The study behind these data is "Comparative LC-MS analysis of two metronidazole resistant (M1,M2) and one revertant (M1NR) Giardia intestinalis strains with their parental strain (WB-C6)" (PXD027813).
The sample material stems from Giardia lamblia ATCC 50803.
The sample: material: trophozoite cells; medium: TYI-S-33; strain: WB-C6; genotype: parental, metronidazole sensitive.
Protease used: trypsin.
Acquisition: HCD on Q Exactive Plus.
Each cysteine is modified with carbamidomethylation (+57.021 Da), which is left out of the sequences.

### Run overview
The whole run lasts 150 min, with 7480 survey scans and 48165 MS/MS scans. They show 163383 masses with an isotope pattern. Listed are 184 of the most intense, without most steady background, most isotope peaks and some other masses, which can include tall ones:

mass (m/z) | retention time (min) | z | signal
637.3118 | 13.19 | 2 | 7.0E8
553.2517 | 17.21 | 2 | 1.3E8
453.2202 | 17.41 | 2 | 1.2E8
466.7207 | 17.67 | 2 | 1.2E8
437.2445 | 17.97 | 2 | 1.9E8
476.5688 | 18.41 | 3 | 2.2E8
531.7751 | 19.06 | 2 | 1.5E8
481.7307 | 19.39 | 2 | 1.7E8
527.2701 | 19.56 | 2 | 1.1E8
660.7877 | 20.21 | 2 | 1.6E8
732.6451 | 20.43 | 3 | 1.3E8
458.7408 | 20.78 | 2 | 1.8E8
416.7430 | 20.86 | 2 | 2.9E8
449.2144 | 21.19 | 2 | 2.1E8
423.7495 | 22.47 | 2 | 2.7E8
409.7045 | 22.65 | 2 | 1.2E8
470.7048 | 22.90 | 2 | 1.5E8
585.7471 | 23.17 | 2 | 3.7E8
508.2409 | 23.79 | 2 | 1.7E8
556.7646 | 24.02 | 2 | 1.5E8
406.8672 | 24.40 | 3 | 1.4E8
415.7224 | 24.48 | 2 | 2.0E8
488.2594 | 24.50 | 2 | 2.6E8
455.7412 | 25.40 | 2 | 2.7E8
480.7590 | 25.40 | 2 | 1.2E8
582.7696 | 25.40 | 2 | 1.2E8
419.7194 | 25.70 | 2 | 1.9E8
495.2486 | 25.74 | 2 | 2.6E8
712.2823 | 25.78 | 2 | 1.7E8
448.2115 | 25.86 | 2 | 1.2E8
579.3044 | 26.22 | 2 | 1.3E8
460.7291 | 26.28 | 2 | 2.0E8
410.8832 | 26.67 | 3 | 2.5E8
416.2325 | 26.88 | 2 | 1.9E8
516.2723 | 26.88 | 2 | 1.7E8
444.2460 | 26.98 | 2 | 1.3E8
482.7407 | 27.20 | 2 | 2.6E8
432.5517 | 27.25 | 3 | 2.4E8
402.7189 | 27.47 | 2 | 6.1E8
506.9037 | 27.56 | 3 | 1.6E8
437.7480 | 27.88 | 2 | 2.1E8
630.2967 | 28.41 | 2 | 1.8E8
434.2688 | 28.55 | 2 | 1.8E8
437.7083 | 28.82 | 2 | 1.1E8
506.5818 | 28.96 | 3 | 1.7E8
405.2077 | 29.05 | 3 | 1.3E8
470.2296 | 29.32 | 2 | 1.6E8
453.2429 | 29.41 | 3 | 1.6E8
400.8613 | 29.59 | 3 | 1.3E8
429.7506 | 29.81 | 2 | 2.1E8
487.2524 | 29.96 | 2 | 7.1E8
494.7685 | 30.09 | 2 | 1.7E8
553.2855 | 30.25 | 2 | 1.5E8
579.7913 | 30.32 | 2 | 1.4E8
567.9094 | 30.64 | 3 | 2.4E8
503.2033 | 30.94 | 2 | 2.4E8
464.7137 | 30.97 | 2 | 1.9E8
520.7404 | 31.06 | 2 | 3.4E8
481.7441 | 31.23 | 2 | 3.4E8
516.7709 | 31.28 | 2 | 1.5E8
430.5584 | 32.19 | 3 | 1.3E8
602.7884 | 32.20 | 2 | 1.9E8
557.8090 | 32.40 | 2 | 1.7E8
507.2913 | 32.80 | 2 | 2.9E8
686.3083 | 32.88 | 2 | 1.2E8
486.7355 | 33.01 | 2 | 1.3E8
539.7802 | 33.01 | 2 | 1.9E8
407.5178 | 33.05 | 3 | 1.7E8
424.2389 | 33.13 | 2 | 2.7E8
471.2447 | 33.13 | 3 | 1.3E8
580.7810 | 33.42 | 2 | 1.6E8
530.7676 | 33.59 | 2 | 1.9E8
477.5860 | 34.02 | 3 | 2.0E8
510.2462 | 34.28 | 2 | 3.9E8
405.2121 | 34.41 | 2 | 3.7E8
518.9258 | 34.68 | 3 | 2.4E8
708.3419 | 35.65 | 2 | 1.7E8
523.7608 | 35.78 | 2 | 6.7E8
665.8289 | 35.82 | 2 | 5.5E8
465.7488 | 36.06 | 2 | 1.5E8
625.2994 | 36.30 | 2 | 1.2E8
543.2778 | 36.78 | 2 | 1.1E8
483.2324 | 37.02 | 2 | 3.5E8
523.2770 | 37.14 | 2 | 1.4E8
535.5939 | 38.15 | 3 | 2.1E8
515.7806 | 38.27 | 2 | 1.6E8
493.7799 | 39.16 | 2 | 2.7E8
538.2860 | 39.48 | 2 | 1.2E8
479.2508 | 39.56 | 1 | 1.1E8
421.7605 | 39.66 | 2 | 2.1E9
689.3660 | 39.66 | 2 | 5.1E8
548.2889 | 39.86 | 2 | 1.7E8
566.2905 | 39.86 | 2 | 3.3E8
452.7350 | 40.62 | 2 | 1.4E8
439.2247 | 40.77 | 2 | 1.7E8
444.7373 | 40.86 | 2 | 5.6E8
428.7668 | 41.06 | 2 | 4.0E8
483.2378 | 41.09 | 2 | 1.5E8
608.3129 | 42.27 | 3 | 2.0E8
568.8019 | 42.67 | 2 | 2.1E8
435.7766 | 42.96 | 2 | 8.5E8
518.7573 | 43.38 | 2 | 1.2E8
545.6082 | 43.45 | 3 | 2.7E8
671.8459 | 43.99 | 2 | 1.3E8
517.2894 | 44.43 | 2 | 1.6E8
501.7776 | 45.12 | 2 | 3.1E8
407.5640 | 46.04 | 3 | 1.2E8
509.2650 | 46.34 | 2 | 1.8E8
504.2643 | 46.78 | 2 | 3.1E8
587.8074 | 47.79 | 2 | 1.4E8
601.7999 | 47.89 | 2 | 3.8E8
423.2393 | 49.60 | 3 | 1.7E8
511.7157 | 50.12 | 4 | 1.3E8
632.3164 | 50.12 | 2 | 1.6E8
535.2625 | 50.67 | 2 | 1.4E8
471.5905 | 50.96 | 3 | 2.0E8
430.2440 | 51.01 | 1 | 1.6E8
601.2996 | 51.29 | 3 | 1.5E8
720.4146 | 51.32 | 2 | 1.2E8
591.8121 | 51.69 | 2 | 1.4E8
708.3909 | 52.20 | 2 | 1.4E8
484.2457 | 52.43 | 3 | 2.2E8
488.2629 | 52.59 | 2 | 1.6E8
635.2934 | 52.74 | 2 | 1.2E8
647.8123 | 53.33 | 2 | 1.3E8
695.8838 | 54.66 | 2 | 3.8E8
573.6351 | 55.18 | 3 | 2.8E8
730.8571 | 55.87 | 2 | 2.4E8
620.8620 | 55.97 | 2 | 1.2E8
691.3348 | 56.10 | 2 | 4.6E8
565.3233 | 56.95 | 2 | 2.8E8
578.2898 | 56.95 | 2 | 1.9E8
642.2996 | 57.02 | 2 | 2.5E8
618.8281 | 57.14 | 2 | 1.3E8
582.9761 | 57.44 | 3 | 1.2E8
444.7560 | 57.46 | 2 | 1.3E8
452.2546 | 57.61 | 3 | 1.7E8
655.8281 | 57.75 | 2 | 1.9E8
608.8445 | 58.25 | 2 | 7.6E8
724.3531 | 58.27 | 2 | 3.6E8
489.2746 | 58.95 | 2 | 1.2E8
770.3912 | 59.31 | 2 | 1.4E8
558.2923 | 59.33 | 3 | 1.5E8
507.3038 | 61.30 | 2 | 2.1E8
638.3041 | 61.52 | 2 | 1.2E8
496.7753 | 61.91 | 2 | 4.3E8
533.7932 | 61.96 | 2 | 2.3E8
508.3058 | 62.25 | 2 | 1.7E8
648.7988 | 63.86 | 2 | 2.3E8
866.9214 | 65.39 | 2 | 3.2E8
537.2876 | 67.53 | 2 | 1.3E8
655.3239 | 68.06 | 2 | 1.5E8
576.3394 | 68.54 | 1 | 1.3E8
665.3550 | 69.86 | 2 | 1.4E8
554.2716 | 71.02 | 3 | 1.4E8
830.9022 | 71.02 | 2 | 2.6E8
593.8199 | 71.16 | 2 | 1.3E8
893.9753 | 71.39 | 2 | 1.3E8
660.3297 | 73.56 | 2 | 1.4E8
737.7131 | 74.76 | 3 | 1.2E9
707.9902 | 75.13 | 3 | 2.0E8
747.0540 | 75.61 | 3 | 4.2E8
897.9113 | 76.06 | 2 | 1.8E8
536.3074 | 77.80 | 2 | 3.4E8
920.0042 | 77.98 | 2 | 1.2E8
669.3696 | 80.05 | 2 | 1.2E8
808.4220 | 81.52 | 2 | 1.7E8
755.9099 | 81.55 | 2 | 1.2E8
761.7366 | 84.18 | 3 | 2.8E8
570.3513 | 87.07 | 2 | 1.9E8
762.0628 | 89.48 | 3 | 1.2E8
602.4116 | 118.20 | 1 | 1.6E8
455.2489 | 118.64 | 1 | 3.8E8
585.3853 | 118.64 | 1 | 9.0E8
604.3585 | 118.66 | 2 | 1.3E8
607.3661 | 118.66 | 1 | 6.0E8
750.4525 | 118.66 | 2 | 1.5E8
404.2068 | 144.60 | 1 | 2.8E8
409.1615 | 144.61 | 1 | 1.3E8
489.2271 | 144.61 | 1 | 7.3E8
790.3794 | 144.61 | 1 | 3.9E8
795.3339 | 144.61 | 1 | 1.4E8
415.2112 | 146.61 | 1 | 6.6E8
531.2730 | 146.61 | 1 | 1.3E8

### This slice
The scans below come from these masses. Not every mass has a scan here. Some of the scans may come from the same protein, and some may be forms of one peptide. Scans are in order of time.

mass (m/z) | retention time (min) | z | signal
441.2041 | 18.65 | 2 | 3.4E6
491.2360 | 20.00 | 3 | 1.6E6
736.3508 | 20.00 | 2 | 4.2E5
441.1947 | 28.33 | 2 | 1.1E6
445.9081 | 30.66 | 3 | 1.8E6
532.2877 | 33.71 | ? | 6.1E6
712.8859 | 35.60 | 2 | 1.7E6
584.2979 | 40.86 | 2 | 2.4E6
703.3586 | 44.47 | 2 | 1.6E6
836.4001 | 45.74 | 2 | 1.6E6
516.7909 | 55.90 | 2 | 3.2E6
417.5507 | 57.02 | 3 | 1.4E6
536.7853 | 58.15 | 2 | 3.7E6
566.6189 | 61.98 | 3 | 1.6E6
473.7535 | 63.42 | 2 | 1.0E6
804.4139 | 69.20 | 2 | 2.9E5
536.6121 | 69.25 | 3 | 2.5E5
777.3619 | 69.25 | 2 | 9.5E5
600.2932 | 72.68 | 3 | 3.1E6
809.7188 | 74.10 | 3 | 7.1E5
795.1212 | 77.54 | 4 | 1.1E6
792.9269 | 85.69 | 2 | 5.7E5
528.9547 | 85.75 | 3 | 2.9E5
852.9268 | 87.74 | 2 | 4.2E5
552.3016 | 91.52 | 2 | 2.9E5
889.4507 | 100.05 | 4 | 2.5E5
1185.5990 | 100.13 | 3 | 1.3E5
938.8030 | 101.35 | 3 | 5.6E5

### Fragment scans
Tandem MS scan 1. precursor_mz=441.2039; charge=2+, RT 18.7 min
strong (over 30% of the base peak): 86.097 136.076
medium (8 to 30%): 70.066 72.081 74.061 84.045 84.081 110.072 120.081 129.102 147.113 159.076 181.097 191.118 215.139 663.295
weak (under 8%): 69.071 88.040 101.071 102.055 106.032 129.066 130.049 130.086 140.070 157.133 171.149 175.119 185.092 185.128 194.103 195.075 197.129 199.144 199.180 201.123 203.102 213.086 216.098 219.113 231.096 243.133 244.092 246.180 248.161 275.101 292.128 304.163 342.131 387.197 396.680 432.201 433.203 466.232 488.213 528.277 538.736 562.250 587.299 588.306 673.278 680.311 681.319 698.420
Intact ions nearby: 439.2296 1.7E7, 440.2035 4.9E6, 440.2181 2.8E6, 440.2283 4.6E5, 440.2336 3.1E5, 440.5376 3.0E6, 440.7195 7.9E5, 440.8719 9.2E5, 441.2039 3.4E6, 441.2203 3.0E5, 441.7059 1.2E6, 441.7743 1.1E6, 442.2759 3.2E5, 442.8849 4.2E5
Proposed sequence: AFTEEER
ID confidence: high, 99%
From: Qc-SNARE 1 (GL50803_005927, A0A644EZU0)
Annotated peaks: y1 at 175.119 | y2 at 304.163 | y3 at 433.203 | y4 at 562.250 | y5 at 663.295 | b2 at 219.113 | y6-H2O++ at 396.680 | a2 at 191.118 | p-H2O++ at 432.201 | imm(T) at 74.061 | imm(E-H2O) at 84.045 | imm(E) at 102.055 | imm(F) at 120.081

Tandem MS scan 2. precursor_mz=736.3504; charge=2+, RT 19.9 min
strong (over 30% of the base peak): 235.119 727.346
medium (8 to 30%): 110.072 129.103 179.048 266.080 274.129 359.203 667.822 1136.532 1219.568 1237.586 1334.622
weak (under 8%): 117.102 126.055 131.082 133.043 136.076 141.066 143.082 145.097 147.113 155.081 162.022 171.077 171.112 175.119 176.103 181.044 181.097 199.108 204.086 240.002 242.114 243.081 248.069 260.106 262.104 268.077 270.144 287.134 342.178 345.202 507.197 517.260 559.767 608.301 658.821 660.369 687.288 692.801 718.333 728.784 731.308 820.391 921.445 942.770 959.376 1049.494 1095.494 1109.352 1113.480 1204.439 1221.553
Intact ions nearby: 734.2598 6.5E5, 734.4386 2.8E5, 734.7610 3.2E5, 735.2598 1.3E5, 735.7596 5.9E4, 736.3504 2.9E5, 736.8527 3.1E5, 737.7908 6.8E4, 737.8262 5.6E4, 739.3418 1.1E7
Proposed sequence: HPTSQTCTSIPSR
ID confidence: high, 99%
From: Metalloendopeptidase (GL50803_009508, A8BNI1)
Annotated peaks: y1 at 175.119 | y3 at 359.203 | y6 at 660.369 | y7 at 820.391 | y8 at 921.445 | y9 at 1049.494 | y10 at 1136.532 | y11 at 1237.586 | y12 at 1334.622 | y12++ at 667.822 | b2 at 235.119 | b10 at 1113.480 | y3-NH3 at 342.178 | y10-H2O++ at 559.767 | y11-H2O at 1219.568 | y12-H2O++ at 658.821 | b10-H2O at 1095.494 | p-H2O++ at 727.346 | internal PT-CO at 171.112 | internal PT-H2O at 181.097 | internal PT at 199.108 | imm(H) at 110.072 | imm(C(cam)) at 133.043

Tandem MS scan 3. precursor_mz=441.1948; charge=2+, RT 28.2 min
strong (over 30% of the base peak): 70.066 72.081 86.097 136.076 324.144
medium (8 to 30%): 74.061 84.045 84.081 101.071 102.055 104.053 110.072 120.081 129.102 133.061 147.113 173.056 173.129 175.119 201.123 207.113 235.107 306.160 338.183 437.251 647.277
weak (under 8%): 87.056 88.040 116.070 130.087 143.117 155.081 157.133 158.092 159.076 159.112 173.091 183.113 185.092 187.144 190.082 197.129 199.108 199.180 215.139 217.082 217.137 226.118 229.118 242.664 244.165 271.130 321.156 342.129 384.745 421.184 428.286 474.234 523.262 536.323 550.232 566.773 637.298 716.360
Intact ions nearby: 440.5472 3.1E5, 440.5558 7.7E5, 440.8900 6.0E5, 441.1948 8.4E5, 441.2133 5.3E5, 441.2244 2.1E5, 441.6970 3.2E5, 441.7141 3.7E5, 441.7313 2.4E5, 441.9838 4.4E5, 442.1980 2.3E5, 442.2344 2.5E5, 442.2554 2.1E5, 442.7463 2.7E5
Proposed sequence: YAPEDMR
ID confidence: high, 99%
From: Metalloendopeptidase (GL50803_009508, A8BNI1)
Annotated peaks: y1 at 175.119 | y2 at 306.160 | y3 at 421.184 | y4 at 550.232 | y5 at 647.277 | y5++ at 324.144 | b2 at 235.107 | y1-NH3 at 158.092 | a2 at 207.113 | internal PED at 342.129 | imm(P) at 70.066 | imm(E-H2O) at 84.045 | imm(D) at 88.040 | imm(E) at 102.055 | imm(M) at 104.053 | imm(Y) at 136.076

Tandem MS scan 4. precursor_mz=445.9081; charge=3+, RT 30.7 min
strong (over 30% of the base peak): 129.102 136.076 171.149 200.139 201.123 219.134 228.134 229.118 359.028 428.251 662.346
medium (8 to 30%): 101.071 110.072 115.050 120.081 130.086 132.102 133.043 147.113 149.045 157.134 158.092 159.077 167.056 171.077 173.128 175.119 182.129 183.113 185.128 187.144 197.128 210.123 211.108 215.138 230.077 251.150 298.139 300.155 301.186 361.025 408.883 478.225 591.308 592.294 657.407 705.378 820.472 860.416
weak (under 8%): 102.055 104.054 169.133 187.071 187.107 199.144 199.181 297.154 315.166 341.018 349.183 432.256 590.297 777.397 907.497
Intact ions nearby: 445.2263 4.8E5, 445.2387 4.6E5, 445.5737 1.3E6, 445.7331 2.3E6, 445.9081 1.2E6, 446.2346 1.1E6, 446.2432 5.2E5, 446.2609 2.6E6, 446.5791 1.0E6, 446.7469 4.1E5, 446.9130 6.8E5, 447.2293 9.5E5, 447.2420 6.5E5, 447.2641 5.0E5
Proposed sequence: VVDNSYSLRPGK picked at isotope +1
ID confidence: fairly high, 90%
From: Metalloendopeptidase (GL50803_009508, A8BNI1)
Annotated peaks: y1 at 147.113 | y3 at 301.186 | y6 at 657.407 | y7 at 820.472 | y8 at 907.497 | b2 at 199.144 | y1-H2O at 129.102 | y1-NH3 at 130.086 | y2-NH3 at 187.107 | b8-H2O at 860.416 | a2 at 171.149 | imm(Y) at 136.076

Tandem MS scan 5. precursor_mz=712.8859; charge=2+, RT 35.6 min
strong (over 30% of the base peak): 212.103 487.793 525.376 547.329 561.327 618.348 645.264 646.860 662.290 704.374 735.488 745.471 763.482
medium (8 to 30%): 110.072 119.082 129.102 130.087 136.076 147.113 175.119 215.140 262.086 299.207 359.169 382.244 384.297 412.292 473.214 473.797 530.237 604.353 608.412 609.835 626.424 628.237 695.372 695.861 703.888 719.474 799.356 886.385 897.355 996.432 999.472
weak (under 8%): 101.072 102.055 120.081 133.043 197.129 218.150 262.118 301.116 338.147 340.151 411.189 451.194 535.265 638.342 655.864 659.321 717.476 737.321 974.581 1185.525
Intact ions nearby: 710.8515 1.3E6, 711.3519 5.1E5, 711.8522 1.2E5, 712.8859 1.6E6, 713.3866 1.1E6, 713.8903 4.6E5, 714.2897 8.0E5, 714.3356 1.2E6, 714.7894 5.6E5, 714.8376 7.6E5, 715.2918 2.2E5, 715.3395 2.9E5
Proposed sequence: no reliable match

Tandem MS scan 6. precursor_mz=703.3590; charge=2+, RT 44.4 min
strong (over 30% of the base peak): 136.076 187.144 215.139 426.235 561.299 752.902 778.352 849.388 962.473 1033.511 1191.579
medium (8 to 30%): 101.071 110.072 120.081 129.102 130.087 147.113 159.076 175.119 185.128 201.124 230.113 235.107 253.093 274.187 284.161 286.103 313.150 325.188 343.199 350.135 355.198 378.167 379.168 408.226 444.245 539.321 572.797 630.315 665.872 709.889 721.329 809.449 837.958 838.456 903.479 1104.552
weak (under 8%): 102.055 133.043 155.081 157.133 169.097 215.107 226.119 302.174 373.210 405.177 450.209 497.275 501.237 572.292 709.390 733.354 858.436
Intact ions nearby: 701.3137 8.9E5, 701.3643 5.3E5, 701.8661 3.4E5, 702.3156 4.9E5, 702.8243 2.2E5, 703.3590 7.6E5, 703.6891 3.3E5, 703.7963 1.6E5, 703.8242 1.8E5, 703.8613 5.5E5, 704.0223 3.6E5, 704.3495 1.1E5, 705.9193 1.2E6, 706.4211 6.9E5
Proposed sequence: TISAALAGCPSTTR
ID confidence: high, 99%
From: Metalloendopeptidase (GL50803_009508, A8BNI1)
Annotated peaks: y1 at 175.119 | y5 at 561.299 | y6 at 721.329 | y7 at 778.352 | y8 at 849.388 | y9 at 962.473 | y10 at 1033.511 | y11 at 1104.552 | y12 at 1191.579 | b2 at 215.139 | b3 at 302.174 | b4 at 373.210 | b5 at 444.245 | b3-H2O at 284.161 | b4-H2O at 355.198 | b5-H2O at 426.235 | b6-H2O at 539.321 | a2 at 187.144 | internal AL-CO at 157.133 | internal SA at 159.076 | internal AL at 185.128 | internal IS at 201.124 | internal SAA at 230.113 | internal ISAA at 343.199 | imm(C(cam)) at 133.043

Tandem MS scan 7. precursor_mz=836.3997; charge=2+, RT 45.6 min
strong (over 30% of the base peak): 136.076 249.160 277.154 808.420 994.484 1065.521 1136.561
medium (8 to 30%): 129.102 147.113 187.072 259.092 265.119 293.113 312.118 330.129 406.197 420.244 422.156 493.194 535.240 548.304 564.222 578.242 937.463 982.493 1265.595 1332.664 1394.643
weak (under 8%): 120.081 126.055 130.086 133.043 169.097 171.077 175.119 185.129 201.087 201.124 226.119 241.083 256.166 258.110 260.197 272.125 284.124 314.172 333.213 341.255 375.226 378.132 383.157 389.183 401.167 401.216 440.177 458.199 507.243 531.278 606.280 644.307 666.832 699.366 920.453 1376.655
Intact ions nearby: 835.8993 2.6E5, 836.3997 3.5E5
Proposed sequence: IYEEAAGEPYQSSVK picked at isotope +1
ID confidence: high, 99%
From: Qc-SNARE 1 (GL50803_005927, A0A644EZU0)
Annotated peaks: y1 at 147.113 | y3 at 333.213 | y4 at 420.244 | y5 at 548.304 | y7 at 808.420 | y8 at 937.463 | y9 at 994.484 | y10 at 1065.521 | y11 at 1136.561 | y12 at 1265.595 | y13 at 1394.643 | b2 at 277.154 | b3 at 406.197 | b4 at 535.240 | b5 at 606.280 | y1-H2O at 129.102 | y1-NH3 at 130.086 | y5-NH3 at 531.278 | a2 at 249.160 | a4 at 507.243 | internal GE at 187.072 | internal EA at 201.087 | internal EE-H2O at 241.083 | internal AGE at 258.110 | internal EE at 259.092 | internal YE-CO at 265.119 | internal EAA at 272.125 | internal GEP at 284.124 | internal YE at 293.113 | internal EEA-H2O at 312.118 | internal EEA at 330.129 | internal PYQ at 389.183 | internal EEAA at 401.167 | internal YEE at 422.156 | internal YEEA at 493.194 | imm(Y) at 136.076

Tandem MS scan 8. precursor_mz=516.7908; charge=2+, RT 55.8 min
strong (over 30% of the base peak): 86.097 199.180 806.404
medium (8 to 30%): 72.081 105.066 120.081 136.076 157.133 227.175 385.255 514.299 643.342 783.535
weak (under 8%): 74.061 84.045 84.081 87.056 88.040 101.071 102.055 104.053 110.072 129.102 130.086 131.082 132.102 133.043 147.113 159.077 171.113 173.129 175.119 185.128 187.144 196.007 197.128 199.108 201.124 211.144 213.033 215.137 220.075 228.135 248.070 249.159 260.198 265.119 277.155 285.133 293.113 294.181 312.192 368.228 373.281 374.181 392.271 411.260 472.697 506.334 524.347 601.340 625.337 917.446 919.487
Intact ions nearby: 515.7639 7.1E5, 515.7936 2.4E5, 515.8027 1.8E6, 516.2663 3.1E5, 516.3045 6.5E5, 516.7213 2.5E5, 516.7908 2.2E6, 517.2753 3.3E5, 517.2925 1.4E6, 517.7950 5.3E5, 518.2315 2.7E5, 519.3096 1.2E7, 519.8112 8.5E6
Proposed sequence: LLYEEPLR
ID confidence: high, 99%
From: Metalloendopeptidase (GL50803_009508, A8BNI1)
Annotated peaks: y1 at 175.119 | y3 at 385.255 | y4 at 514.299 | y5 at 643.342 | y6 at 806.404 | y7 at 919.487 | b2 at 227.175 | y3-NH3 at 368.228 | a2 at 199.180 | internal PL at 211.144 | internal LY-CO at 249.159 | internal YE-CO at 265.119 | internal LY at 277.155 | internal YE at 293.113 | imm(E-H2O) at 84.045 | imm(L/I) at 86.097 | imm(E) at 102.055 | imm(Y) at 136.076

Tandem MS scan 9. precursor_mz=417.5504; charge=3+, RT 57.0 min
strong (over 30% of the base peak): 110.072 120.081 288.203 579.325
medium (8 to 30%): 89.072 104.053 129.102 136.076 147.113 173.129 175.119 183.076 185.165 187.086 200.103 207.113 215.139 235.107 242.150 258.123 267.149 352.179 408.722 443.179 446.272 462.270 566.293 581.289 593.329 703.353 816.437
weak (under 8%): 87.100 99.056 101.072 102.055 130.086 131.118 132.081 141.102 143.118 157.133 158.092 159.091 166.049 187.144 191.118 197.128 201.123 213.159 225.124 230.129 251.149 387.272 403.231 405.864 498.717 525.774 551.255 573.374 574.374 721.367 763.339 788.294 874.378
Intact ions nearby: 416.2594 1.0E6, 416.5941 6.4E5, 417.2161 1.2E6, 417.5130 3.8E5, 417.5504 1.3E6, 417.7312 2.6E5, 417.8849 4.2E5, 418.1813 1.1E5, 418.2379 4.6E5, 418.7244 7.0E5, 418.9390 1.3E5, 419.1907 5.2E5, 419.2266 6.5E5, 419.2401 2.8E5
Proposed sequence: AQSFLHYDLR picked at isotope +1
ID confidence: high, 99%
From: Metalloendopeptidase (GL50803_009508, A8BNI1)
Annotated peaks: y1 at 175.119 | y2 at 288.203 | y3 at 403.231 | y4 at 566.293 | y5 at 703.353 | y5++ at 352.179 | y6 at 816.437 | y6++ at 408.722 | y8++ at 525.774 | b2 at 200.103 | y1-NH3 at 158.092 | y9-NH3++ at 581.289 | b2-NH3 at 183.076 | internal SF-CO at 207.113 | internal SF at 235.107 | internal LH at 251.149 | imm(Q) at 101.072 | imm(H) at 110.072 | imm(F) at 120.081 | imm(Y) at 136.076

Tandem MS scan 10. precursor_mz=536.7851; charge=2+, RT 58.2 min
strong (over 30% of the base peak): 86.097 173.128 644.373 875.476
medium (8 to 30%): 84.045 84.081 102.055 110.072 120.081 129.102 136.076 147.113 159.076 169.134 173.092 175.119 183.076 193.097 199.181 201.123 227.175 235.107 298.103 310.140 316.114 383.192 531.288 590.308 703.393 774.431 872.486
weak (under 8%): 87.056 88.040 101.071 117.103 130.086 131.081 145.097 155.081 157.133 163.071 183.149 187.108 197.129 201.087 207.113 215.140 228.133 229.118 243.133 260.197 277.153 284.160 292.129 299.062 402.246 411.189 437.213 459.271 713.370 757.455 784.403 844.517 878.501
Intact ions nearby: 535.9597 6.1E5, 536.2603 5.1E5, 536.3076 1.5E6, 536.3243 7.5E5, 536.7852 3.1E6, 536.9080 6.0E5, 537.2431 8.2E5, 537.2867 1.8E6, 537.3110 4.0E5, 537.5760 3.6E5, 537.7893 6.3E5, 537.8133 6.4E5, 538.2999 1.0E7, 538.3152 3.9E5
Proposed sequence: EADIIENLR
ID confidence: high, 99%
From: Qc-SNARE 1 (GL50803_005927, A0A644EZU0)
Annotated peaks: y1 at 175.119 | y3 at 402.246 | y4 at 531.288 | y5 at 644.373 | y6 at 757.455 | y7 at 872.486 | b2 at 201.087 | b3 at 316.114 | b2-H2O at 183.076 | b3-H2O at 298.103 | b4-H2O at 411.189 | a1 at 102.055 | a2 at 173.092 | imm(E-H2O) at 84.045 | imm(L/I) at 86.097 | imm(N) at 87.056 | imm(D) at 88.040

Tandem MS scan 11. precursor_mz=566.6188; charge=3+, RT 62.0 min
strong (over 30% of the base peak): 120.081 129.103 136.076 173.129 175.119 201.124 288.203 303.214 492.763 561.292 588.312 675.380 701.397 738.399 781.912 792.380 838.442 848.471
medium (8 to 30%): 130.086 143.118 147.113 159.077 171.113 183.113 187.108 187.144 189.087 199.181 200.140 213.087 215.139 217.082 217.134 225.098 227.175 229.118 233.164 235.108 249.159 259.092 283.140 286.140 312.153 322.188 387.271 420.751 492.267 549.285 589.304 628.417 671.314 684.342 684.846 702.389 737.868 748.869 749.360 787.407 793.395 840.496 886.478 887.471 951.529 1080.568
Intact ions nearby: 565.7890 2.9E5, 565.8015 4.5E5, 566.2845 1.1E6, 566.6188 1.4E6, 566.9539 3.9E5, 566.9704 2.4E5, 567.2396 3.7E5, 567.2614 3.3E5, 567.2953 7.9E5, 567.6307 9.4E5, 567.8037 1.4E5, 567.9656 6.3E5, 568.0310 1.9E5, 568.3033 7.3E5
Proposed sequence: LSESAEELYGSLDKR picked at isotope +1
ID confidence: high, 99%
From: Metalloendopeptidase (GL50803_009508, A8BNI1)
Annotated peaks: y1 at 175.119 | y2 at 303.214 | y6 at 675.380 | y7 at 838.442 | y8 at 951.529 | y9 at 1080.568 | y12++ at 684.342 | y13++ at 748.869 | y14++ at 792.380 | b2 at 201.124 | b2-H2O at 183.113 | b3-H2O at 312.153 | a2 at 173.129 | imm(Y) at 136.076 | y12++ iso1 at 684.846

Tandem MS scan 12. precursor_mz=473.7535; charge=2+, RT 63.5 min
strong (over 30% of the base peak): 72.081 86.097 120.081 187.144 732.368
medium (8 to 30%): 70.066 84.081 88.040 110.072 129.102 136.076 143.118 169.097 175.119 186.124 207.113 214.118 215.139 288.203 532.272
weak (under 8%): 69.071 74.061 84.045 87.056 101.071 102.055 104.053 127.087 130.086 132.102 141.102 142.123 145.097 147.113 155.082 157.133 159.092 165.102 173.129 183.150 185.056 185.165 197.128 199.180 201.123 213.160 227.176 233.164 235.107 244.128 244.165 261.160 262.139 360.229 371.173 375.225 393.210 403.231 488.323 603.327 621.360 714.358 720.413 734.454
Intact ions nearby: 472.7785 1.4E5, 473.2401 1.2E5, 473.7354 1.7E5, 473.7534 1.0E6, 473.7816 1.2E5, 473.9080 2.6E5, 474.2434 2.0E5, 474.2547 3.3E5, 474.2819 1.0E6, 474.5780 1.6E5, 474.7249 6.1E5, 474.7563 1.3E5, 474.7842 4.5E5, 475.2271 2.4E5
Proposed sequence: TIEELWR
ID confidence: medium, 80%
From: Eukaryotic initiation factor 4E (GL50803_0017261, A8BL39), if the peptide is right
Annotated peaks: y1 at 175.119 | y4 at 603.327 | y5 at 732.368 | b2 at 215.139 | y5-H2O at 714.358 | b2-H2O at 197.128 | a1 at 74.061 | a2 at 187.144 | imm(E-H2O) at 84.045 | imm(L/I) at 86.097 | imm(E) at 102.055 | imm(W) at 159.092

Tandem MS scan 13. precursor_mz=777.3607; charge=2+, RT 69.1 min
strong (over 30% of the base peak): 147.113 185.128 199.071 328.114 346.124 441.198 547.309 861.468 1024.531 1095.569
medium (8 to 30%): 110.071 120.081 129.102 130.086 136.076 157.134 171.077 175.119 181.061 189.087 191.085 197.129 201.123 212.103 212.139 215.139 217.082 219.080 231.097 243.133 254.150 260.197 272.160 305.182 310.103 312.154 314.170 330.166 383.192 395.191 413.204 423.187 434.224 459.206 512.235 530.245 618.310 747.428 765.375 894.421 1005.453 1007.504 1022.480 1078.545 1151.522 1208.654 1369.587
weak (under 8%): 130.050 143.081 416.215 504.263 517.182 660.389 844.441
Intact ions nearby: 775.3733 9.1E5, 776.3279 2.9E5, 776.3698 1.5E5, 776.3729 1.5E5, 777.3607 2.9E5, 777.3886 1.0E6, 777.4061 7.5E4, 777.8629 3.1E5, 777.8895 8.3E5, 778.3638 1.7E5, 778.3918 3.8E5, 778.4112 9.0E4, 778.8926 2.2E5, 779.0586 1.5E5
Proposed sequence: LASMEQEFNEDLK
ID confidence: high, 99%
From: Qc-SNARE 1 (GL50803_005927, A0A644EZU0)
Annotated peaks: y1 at 147.113 | y2 at 260.197 | y4 at 504.263 | y5 at 618.310 | y6 at 765.375 | y6++ at 383.192 | y7 at 894.421 | y8 at 1022.480 | y9 at 1151.522 | y11 at 1369.587 | b2 at 185.128 | b3 at 272.160 | y1-H2O at 129.102 | y1-NH3 at 130.086 | y8-NH3 at 1005.453 | b3-H2O at 254.150 | a2 at 157.134 | imm(F) at 120.081
Apparently also in the isolation window: ESELAYNSIIESAK [z=2] - b2 at 217.082 | y3 at 305.182 | b3 at 346.124 | y4 at 434.224 | b4 at 459.206 | b5 at 530.245 | y5 at 547.309 | y6 at 660.389 | y7 at 747.428 | y8 at 861.468 | y9 at 1024.531 | y10 at 1095.569 | y11 at 1208.654

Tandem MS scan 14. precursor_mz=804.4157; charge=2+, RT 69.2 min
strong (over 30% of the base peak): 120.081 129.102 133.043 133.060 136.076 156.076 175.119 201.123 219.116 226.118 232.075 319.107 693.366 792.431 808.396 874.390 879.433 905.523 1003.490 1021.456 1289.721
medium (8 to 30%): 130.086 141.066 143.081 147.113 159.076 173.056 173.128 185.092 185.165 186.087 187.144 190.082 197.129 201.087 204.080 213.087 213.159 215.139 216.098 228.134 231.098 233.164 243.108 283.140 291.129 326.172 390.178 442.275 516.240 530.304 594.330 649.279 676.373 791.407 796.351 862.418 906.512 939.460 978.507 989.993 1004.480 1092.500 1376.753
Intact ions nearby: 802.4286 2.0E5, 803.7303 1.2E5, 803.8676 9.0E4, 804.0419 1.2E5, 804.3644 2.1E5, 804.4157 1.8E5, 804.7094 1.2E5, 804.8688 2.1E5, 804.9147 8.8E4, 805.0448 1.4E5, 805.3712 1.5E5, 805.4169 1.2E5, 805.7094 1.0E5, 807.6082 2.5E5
Proposed sequence: CASPSTVLVYNLQR
ID confidence: high, 99%
From: Metalloendopeptidase (GL50803_009508, A8BNI1)
Annotated peaks: y1 at 175.119 | y4 at 530.304 | y5 at 693.366 | y6 at 792.431 | y7 at 905.523 | y11 at 1289.721 | y12 at 1376.753 | b2 at 232.075 | b3 at 319.107 | a1 at 133.043 | a2 at 204.080 | imm(Y) at 136.076

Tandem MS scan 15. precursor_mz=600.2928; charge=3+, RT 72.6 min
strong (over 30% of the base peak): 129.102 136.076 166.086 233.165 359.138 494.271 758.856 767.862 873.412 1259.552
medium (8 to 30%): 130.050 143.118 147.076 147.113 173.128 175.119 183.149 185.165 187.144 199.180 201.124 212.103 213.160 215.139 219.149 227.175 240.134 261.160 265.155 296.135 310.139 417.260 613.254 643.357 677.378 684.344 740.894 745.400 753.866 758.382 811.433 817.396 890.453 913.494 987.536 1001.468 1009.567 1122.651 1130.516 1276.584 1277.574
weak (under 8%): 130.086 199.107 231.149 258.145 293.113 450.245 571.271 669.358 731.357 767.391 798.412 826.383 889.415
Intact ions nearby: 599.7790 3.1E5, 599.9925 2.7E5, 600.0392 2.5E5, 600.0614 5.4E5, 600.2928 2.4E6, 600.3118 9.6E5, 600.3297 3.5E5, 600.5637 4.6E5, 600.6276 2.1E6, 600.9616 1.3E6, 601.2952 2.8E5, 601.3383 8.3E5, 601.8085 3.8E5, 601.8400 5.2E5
Proposed sequence: no peptide assigned

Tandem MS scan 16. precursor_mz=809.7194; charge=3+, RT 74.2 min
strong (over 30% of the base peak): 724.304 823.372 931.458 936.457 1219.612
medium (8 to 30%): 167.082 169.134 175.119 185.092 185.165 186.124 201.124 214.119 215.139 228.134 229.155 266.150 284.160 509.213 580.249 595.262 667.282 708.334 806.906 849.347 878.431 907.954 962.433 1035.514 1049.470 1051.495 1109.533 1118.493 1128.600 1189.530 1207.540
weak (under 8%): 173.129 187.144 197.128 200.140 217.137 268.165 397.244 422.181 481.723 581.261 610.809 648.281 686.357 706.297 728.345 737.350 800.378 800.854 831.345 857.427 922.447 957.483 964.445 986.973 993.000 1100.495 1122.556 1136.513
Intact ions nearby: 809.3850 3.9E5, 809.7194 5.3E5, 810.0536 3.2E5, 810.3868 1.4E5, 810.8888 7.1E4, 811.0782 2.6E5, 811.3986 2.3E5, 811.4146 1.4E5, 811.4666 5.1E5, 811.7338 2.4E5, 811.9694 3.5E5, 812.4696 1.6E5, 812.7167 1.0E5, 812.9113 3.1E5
Proposed sequence: AHEYFSNLSSAPSVIVGSASSCR picked at isotope +1
ID confidence: high, 99%
From: Metalloendopeptidase (GL50803_009508, A8BNI1)
Annotated peaks: y1 at 175.119 | y3 at 422.181 | y4 at 509.213 | y5 at 580.249 | y6 at 667.282 | y7 at 724.304 | y8 at 823.372 | y9 at 936.457 | y10 at 1035.514 | y11 at 1122.556 | y12 at 1219.612 | y21++ at 1109.533 | b5 at 648.281 | b7 at 849.347 | b8 at 962.433 | b8++ at 481.723 | b9 at 1049.470 | b10 at 1136.513 | b11 at 1207.540 | y7-H2O at 706.297 | b7-H2O at 831.345 | b10-H2O at 1118.493 | b11-H2O at 1189.530 | b11-H2O++ at 595.262 | internal PS-H2O at 167.082 | internal LS-CO at 173.129 | internal PS at 185.092 | internal NL-CO at 200.140 | internal LS at 201.124 | internal NL at 228.134 | internal PSV-H2O at 266.150 | internal PSV at 284.160 | internal PSVI at 397.244

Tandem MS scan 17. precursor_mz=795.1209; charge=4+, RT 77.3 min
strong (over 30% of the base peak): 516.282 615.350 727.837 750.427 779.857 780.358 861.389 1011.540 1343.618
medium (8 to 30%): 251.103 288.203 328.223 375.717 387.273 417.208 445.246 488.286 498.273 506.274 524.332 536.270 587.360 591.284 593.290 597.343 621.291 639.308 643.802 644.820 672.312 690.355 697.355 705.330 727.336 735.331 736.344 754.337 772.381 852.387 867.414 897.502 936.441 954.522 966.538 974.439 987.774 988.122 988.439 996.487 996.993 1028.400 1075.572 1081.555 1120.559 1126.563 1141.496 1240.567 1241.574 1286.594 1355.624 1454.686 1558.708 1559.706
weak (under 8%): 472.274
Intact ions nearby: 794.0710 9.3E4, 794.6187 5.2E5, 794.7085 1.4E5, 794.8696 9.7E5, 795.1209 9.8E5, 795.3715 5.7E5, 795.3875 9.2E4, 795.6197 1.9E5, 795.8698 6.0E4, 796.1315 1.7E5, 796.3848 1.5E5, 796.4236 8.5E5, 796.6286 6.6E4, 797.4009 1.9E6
Proposed sequence: unidentified

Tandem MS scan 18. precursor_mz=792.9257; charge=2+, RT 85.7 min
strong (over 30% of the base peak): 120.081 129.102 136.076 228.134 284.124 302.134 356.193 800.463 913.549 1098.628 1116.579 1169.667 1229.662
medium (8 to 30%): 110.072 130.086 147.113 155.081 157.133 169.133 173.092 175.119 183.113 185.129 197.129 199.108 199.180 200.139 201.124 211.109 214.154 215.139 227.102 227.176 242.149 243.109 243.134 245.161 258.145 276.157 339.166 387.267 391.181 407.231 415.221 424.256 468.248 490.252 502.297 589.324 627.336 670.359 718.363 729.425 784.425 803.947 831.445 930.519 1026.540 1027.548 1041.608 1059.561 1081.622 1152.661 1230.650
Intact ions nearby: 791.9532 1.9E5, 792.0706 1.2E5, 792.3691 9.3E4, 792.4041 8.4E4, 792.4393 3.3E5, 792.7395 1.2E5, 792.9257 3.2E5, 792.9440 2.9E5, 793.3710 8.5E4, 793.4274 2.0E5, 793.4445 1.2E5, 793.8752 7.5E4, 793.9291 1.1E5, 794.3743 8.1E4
Proposed sequence: LNQIGEVIEVVDEK
ID confidence: high, 99%
From: Qc-SNARE 1 (GL50803_005927, A0A644EZU0)
Annotated peaks: y1 at 147.113 | y2 at 276.157 | y3 at 391.181 | y4 at 490.252 | y5 at 589.324 | y6 at 718.363 | y7 at 831.445 | y8 at 930.519 | y9 at 1059.561 | y10 at 1116.579 | y11 at 1229.662 | b2 at 228.134 | b3 at 356.193 | y1-H2O at 129.102 | y1-NH3 at 130.086 | y2-H2O at 258.145 | y12-H2O++ at 670.359 | b2-NH3 at 211.109 | b3-NH3 at 339.166 | a2 at 200.139

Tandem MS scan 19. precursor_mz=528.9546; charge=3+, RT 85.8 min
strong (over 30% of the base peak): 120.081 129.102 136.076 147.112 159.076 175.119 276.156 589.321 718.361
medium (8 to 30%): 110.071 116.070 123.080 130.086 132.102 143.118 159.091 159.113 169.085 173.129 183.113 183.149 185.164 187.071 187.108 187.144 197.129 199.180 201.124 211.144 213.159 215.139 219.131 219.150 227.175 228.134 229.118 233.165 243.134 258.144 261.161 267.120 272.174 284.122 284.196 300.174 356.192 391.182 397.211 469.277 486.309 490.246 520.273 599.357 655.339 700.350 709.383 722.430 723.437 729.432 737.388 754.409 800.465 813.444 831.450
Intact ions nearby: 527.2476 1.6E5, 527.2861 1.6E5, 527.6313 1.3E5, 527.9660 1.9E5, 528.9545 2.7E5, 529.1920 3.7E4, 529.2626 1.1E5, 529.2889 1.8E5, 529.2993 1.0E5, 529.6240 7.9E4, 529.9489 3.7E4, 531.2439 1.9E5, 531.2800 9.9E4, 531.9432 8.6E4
The same neutral mass as scan 18, in a different charge state and at about the same time. Recurring here: scan 18's b3, y1, y2, y3, y4, y5, y6 and y7.
Proposed sequence: LNQIGEVIEVVDEK
ID confidence: high, 99%
From: Qc-SNARE 1 (GL50803_005927, A0A644EZU0)
Annotated peaks: y1 at 147.112 | y2 at 276.156 | y3 at 391.182 | y4 at 490.246 | y5 at 589.321 | y6 at 718.361 | y7 at 831.450 | b2 at 228.134 | b3 at 356.192 | b4 at 469.277 | b6 at 655.339 | b7 at 754.409 | y1-H2O at 129.102 | y1-NH3 at 130.086 | y2-H2O at 258.144 | y6-H2O at 700.350 | y7-H2O at 813.444 | b7-NH3 at 737.388

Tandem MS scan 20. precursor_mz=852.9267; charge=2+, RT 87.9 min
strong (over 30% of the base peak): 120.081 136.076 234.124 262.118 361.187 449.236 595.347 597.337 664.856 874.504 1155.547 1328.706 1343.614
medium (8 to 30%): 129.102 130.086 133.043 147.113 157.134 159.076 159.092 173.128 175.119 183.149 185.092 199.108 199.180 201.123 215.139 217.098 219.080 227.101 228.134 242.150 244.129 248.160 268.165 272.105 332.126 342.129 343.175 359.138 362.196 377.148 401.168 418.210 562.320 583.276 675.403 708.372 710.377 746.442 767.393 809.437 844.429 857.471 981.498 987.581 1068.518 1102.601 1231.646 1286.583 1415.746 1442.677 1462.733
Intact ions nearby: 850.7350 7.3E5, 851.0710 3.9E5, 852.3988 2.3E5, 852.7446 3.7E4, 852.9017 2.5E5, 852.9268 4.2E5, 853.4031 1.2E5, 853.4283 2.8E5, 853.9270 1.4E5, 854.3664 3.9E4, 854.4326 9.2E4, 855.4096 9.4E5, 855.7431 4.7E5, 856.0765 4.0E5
Proposed sequence: ASMSPEDIQALISNTK
ID confidence: high, 99%
From: Metalloendopeptidase (GL50803_009508, A8BNI1)
Annotated peaks: y1 at 147.113 | y2 at 248.160 | y4 at 449.236 | y5 at 562.320 | y6 at 675.403 | y7 at 746.442 | y8 at 874.504 | y9 at 987.581 | y10 at 1102.601 | y11 at 1231.646 | y12 at 1328.706 | y12++ at 664.856 | y13 at 1415.746 | y13++ at 708.372 | b2 at 159.076 | b4 at 377.148 | y1-H2O at 129.102 | y1-NH3 at 130.086 | y8-NH3 at 857.471 | b3-H2O at 272.105 | b4-H2O at 359.138 | a3 at 262.118 | internal PED at 342.129 | internal PEDIQ at 583.276

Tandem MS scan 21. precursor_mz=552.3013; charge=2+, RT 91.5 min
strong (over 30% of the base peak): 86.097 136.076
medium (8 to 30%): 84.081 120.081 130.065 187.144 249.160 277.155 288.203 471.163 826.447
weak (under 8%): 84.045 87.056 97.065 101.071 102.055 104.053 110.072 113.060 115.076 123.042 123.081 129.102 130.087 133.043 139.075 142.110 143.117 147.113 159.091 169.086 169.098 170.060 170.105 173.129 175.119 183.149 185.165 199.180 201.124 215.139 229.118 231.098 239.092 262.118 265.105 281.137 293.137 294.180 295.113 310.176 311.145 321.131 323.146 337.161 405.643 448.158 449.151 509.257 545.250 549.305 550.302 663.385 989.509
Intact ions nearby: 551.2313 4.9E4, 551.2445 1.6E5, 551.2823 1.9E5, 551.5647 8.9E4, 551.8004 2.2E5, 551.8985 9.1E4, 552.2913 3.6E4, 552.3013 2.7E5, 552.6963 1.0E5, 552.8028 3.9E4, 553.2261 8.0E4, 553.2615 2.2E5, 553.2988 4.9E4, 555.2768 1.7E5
Proposed sequence: IYYLFDLR picked at isotope +1
ID confidence: high, 99%
From: Metalloendopeptidase (GL50803_009508, A8BNI1)
Annotated peaks: y1 at 175.119 | y2 at 288.203 | y4 at 550.302 | y5 at 663.385 | y6 at 826.447 | y7 at 989.509 | b2 at 277.155 | a2 at 249.160 | internal DL-CO at 201.124 | internal DL at 229.118 | imm(L/I) at 86.097 | imm(F) at 120.081 | imm(Y) at 136.076

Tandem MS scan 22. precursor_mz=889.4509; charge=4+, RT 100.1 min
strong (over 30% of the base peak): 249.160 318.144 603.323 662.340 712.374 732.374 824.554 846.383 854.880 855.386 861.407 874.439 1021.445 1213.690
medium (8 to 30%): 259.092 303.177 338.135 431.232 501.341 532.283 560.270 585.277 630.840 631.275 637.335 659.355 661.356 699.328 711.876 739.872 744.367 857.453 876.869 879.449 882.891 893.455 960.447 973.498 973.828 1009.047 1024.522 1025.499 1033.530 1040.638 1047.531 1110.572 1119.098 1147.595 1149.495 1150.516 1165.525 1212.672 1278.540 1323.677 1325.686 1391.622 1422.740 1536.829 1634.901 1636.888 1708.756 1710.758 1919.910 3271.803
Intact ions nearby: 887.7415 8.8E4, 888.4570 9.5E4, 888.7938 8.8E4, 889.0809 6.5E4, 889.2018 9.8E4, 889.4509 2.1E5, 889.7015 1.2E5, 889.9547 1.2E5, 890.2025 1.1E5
Proposed sequence: YLTALNPHQADVVLVPIPGYLEQCEEATQQR picked at isotope +2
ID confidence: fairly high, 90%
From: Metalloendopeptidase (GL50803_009508, A8BNI1)
Annotated peaks: y2 at 303.177 | y3 at 431.232 | y4 at 532.283 | y5 at 603.323 | y6 at 732.374 | y7 at 861.407 | y8 at 1021.445 | y9 at 1149.495 | y10 at 1278.540 | y11 at 1391.622 | y14 at 1708.756 | y14++ at 854.880 | b12 at 1323.677 | b12++ at 662.340 | b13 at 1422.740 | b13++ at 711.876 | b15 at 1634.901 | y14-NH3++ at 846.383 | b8-NH3 at 893.455 | b16-H2O++ at 857.453 | a2 at 249.160 | internal EE at 259.092 | internal PGY at 318.144 | internal PGYLE at 560.270 | b13++ iso1 at 712.374 | y14++ iso1 at 855.386

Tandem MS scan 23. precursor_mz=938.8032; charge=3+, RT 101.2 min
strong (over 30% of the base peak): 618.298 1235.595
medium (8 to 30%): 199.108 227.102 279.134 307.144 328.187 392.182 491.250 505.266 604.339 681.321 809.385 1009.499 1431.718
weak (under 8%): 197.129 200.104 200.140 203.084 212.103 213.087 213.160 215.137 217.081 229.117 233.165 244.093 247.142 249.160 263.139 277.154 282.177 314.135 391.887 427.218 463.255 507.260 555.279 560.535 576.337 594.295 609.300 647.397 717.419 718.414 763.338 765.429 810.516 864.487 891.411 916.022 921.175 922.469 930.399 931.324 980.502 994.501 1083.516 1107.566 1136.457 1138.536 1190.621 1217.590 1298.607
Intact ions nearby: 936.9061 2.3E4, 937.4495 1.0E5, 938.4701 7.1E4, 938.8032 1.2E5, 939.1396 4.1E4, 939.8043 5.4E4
Proposed sequence: VLDYILFDQTSSPVPESLQSSSLCK picked at isotope +1
ID confidence: high, 99%
From: Metalloendopeptidase (GL50803_009508, A8BNI1)
Annotated peaks: y2 at 307.144 | y4 at 507.260 | y5 at 594.295 | y6 at 681.321 | y7 at 809.385 | y8 at 922.469 | y9 at 1009.499 | y10 at 1138.536 | y11 at 1235.595 | y11++ at 618.298 | y13 at 1431.718 | b2 at 213.160 | b3 at 328.187 | b4 at 491.250 | b5 at 604.339 | b6 at 717.419 | b7 at 864.487 | b9 at 1107.566 | y11-H2O at 1217.590 | y11-H2O++ at 609.300 | b10-H2O at 1190.621 | a4 at 463.255 | a5 at 576.337 | internal PV at 197.129 | internal PE-CO at 199.108 | internal ES at 217.081 | internal PE at 227.102 | internal LD at 229.117 | internal DQ at 244.093 | internal YI-CO at 249.160 | internal YI at 277.154 | internal PES at 314.135 | internal LDY at 392.182 | internal PESL at 427.218 | internal LDYI at 505.266 | internal PESLQ at 555.279

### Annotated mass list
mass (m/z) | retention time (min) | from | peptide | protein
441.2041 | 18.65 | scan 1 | AFTEEER | Qc-SNARE 1 (A0A644EZU0)
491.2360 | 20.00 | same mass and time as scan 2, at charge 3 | HPTSQTCTSIPSR | Metalloendopeptidase (A8BNI1)
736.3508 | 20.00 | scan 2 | HPTSQTCTSIPSR | Metalloendopeptidase (A8BNI1)
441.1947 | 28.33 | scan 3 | YAPEDMR | Metalloendopeptidase (A8BNI1)
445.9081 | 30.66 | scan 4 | VVDNSYSLRPGK picked at isotope +1 | Metalloendopeptidase (A8BNI1)
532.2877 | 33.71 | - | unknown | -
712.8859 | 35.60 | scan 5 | unknown | -
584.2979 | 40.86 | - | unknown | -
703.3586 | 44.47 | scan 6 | TISAALAGCPSTTR | Metalloendopeptidase (A8BNI1)
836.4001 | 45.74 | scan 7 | IYEEAAGEPYQSSVK picked at isotope +1 | Qc-SNARE 1 (A0A644EZU0)
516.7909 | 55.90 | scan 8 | LLYEEPLR | Metalloendopeptidase (A8BNI1)
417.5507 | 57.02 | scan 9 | AQSFLHYDLR picked at isotope +1 | Metalloendopeptidase (A8BNI1)
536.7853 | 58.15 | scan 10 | EADIIENLR | Qc-SNARE 1 (A0A644EZU0)
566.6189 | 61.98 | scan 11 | LSESAEELYGSLDKR picked at isotope +1 | Metalloendopeptidase (A8BNI1)
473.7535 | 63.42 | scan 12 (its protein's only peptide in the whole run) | TIEELWR (uncertain) | Eukaryotic initiation factor 4E (A8BL39), if the peptide is right (rests on one peptide)
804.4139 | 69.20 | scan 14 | CASPSTVLVYNLQR | Metalloendopeptidase (A8BNI1)
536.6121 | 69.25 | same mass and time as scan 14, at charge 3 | CASPSTVLVYNLQR | Metalloendopeptidase (A8BNI1)
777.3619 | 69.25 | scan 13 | LASMEQEFNEDLK | Qc-SNARE 1 (A0A644EZU0)
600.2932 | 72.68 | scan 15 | unknown | -
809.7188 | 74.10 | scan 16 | AHEYFSNLSSAPSVIVGSASSCR picked at isotope +1 | Metalloendopeptidase (A8BNI1)
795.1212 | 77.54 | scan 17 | unknown | -
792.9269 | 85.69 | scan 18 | LNQIGEVIEVVDEK | Qc-SNARE 1 (A0A644EZU0)
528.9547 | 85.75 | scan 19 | LNQIGEVIEVVDEK | Qc-SNARE 1 (A0A644EZU0)
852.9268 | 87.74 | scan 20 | ASMSPEDIQALISNTK | Metalloendopeptidase (A8BNI1)
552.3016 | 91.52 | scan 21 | IYYLFDLR picked at isotope +1 | Metalloendopeptidase (A8BNI1)
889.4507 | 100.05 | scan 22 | YLTALNPHQADVVLVPIPGYLEQCEEATQQR picked at isotope +2 | Metalloendopeptidase (A8BNI1)
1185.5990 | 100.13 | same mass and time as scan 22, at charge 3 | YLTALNPHQADVVLVPIPGYLEQCEEATQQR picked at isotope +2 | Metalloendopeptidase (A8BNI1)
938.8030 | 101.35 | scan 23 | VLDYILFDQTSSPVPESLQSSSLCK picked at isotope +1 | Metalloendopeptidase (A8BNI1)

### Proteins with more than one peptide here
- Scans 1, 7, 10, 13, 18 and 19: 5 peptides of Qc-SNARE 1 (GL50803_005927, A0A644EZU0). These scans cover residues 11-25, 38-46, 139-145, 192-204 and 224-237 of its 291 residues.
- Scans 2, 3, 4, 6, 8, 9, 11, 14, 16, 20, 21, 22 and 23: 13 peptides of Metalloendopeptidase (GL50803_009508, A8BNI1). These scans cover residues 181-194, 329-336, 348-372, 459-480, 502-532, 538-553, 589-598, 690-702, 892-898, 916-927, 1064-1078 and 1135-1157 of its 1172 residues.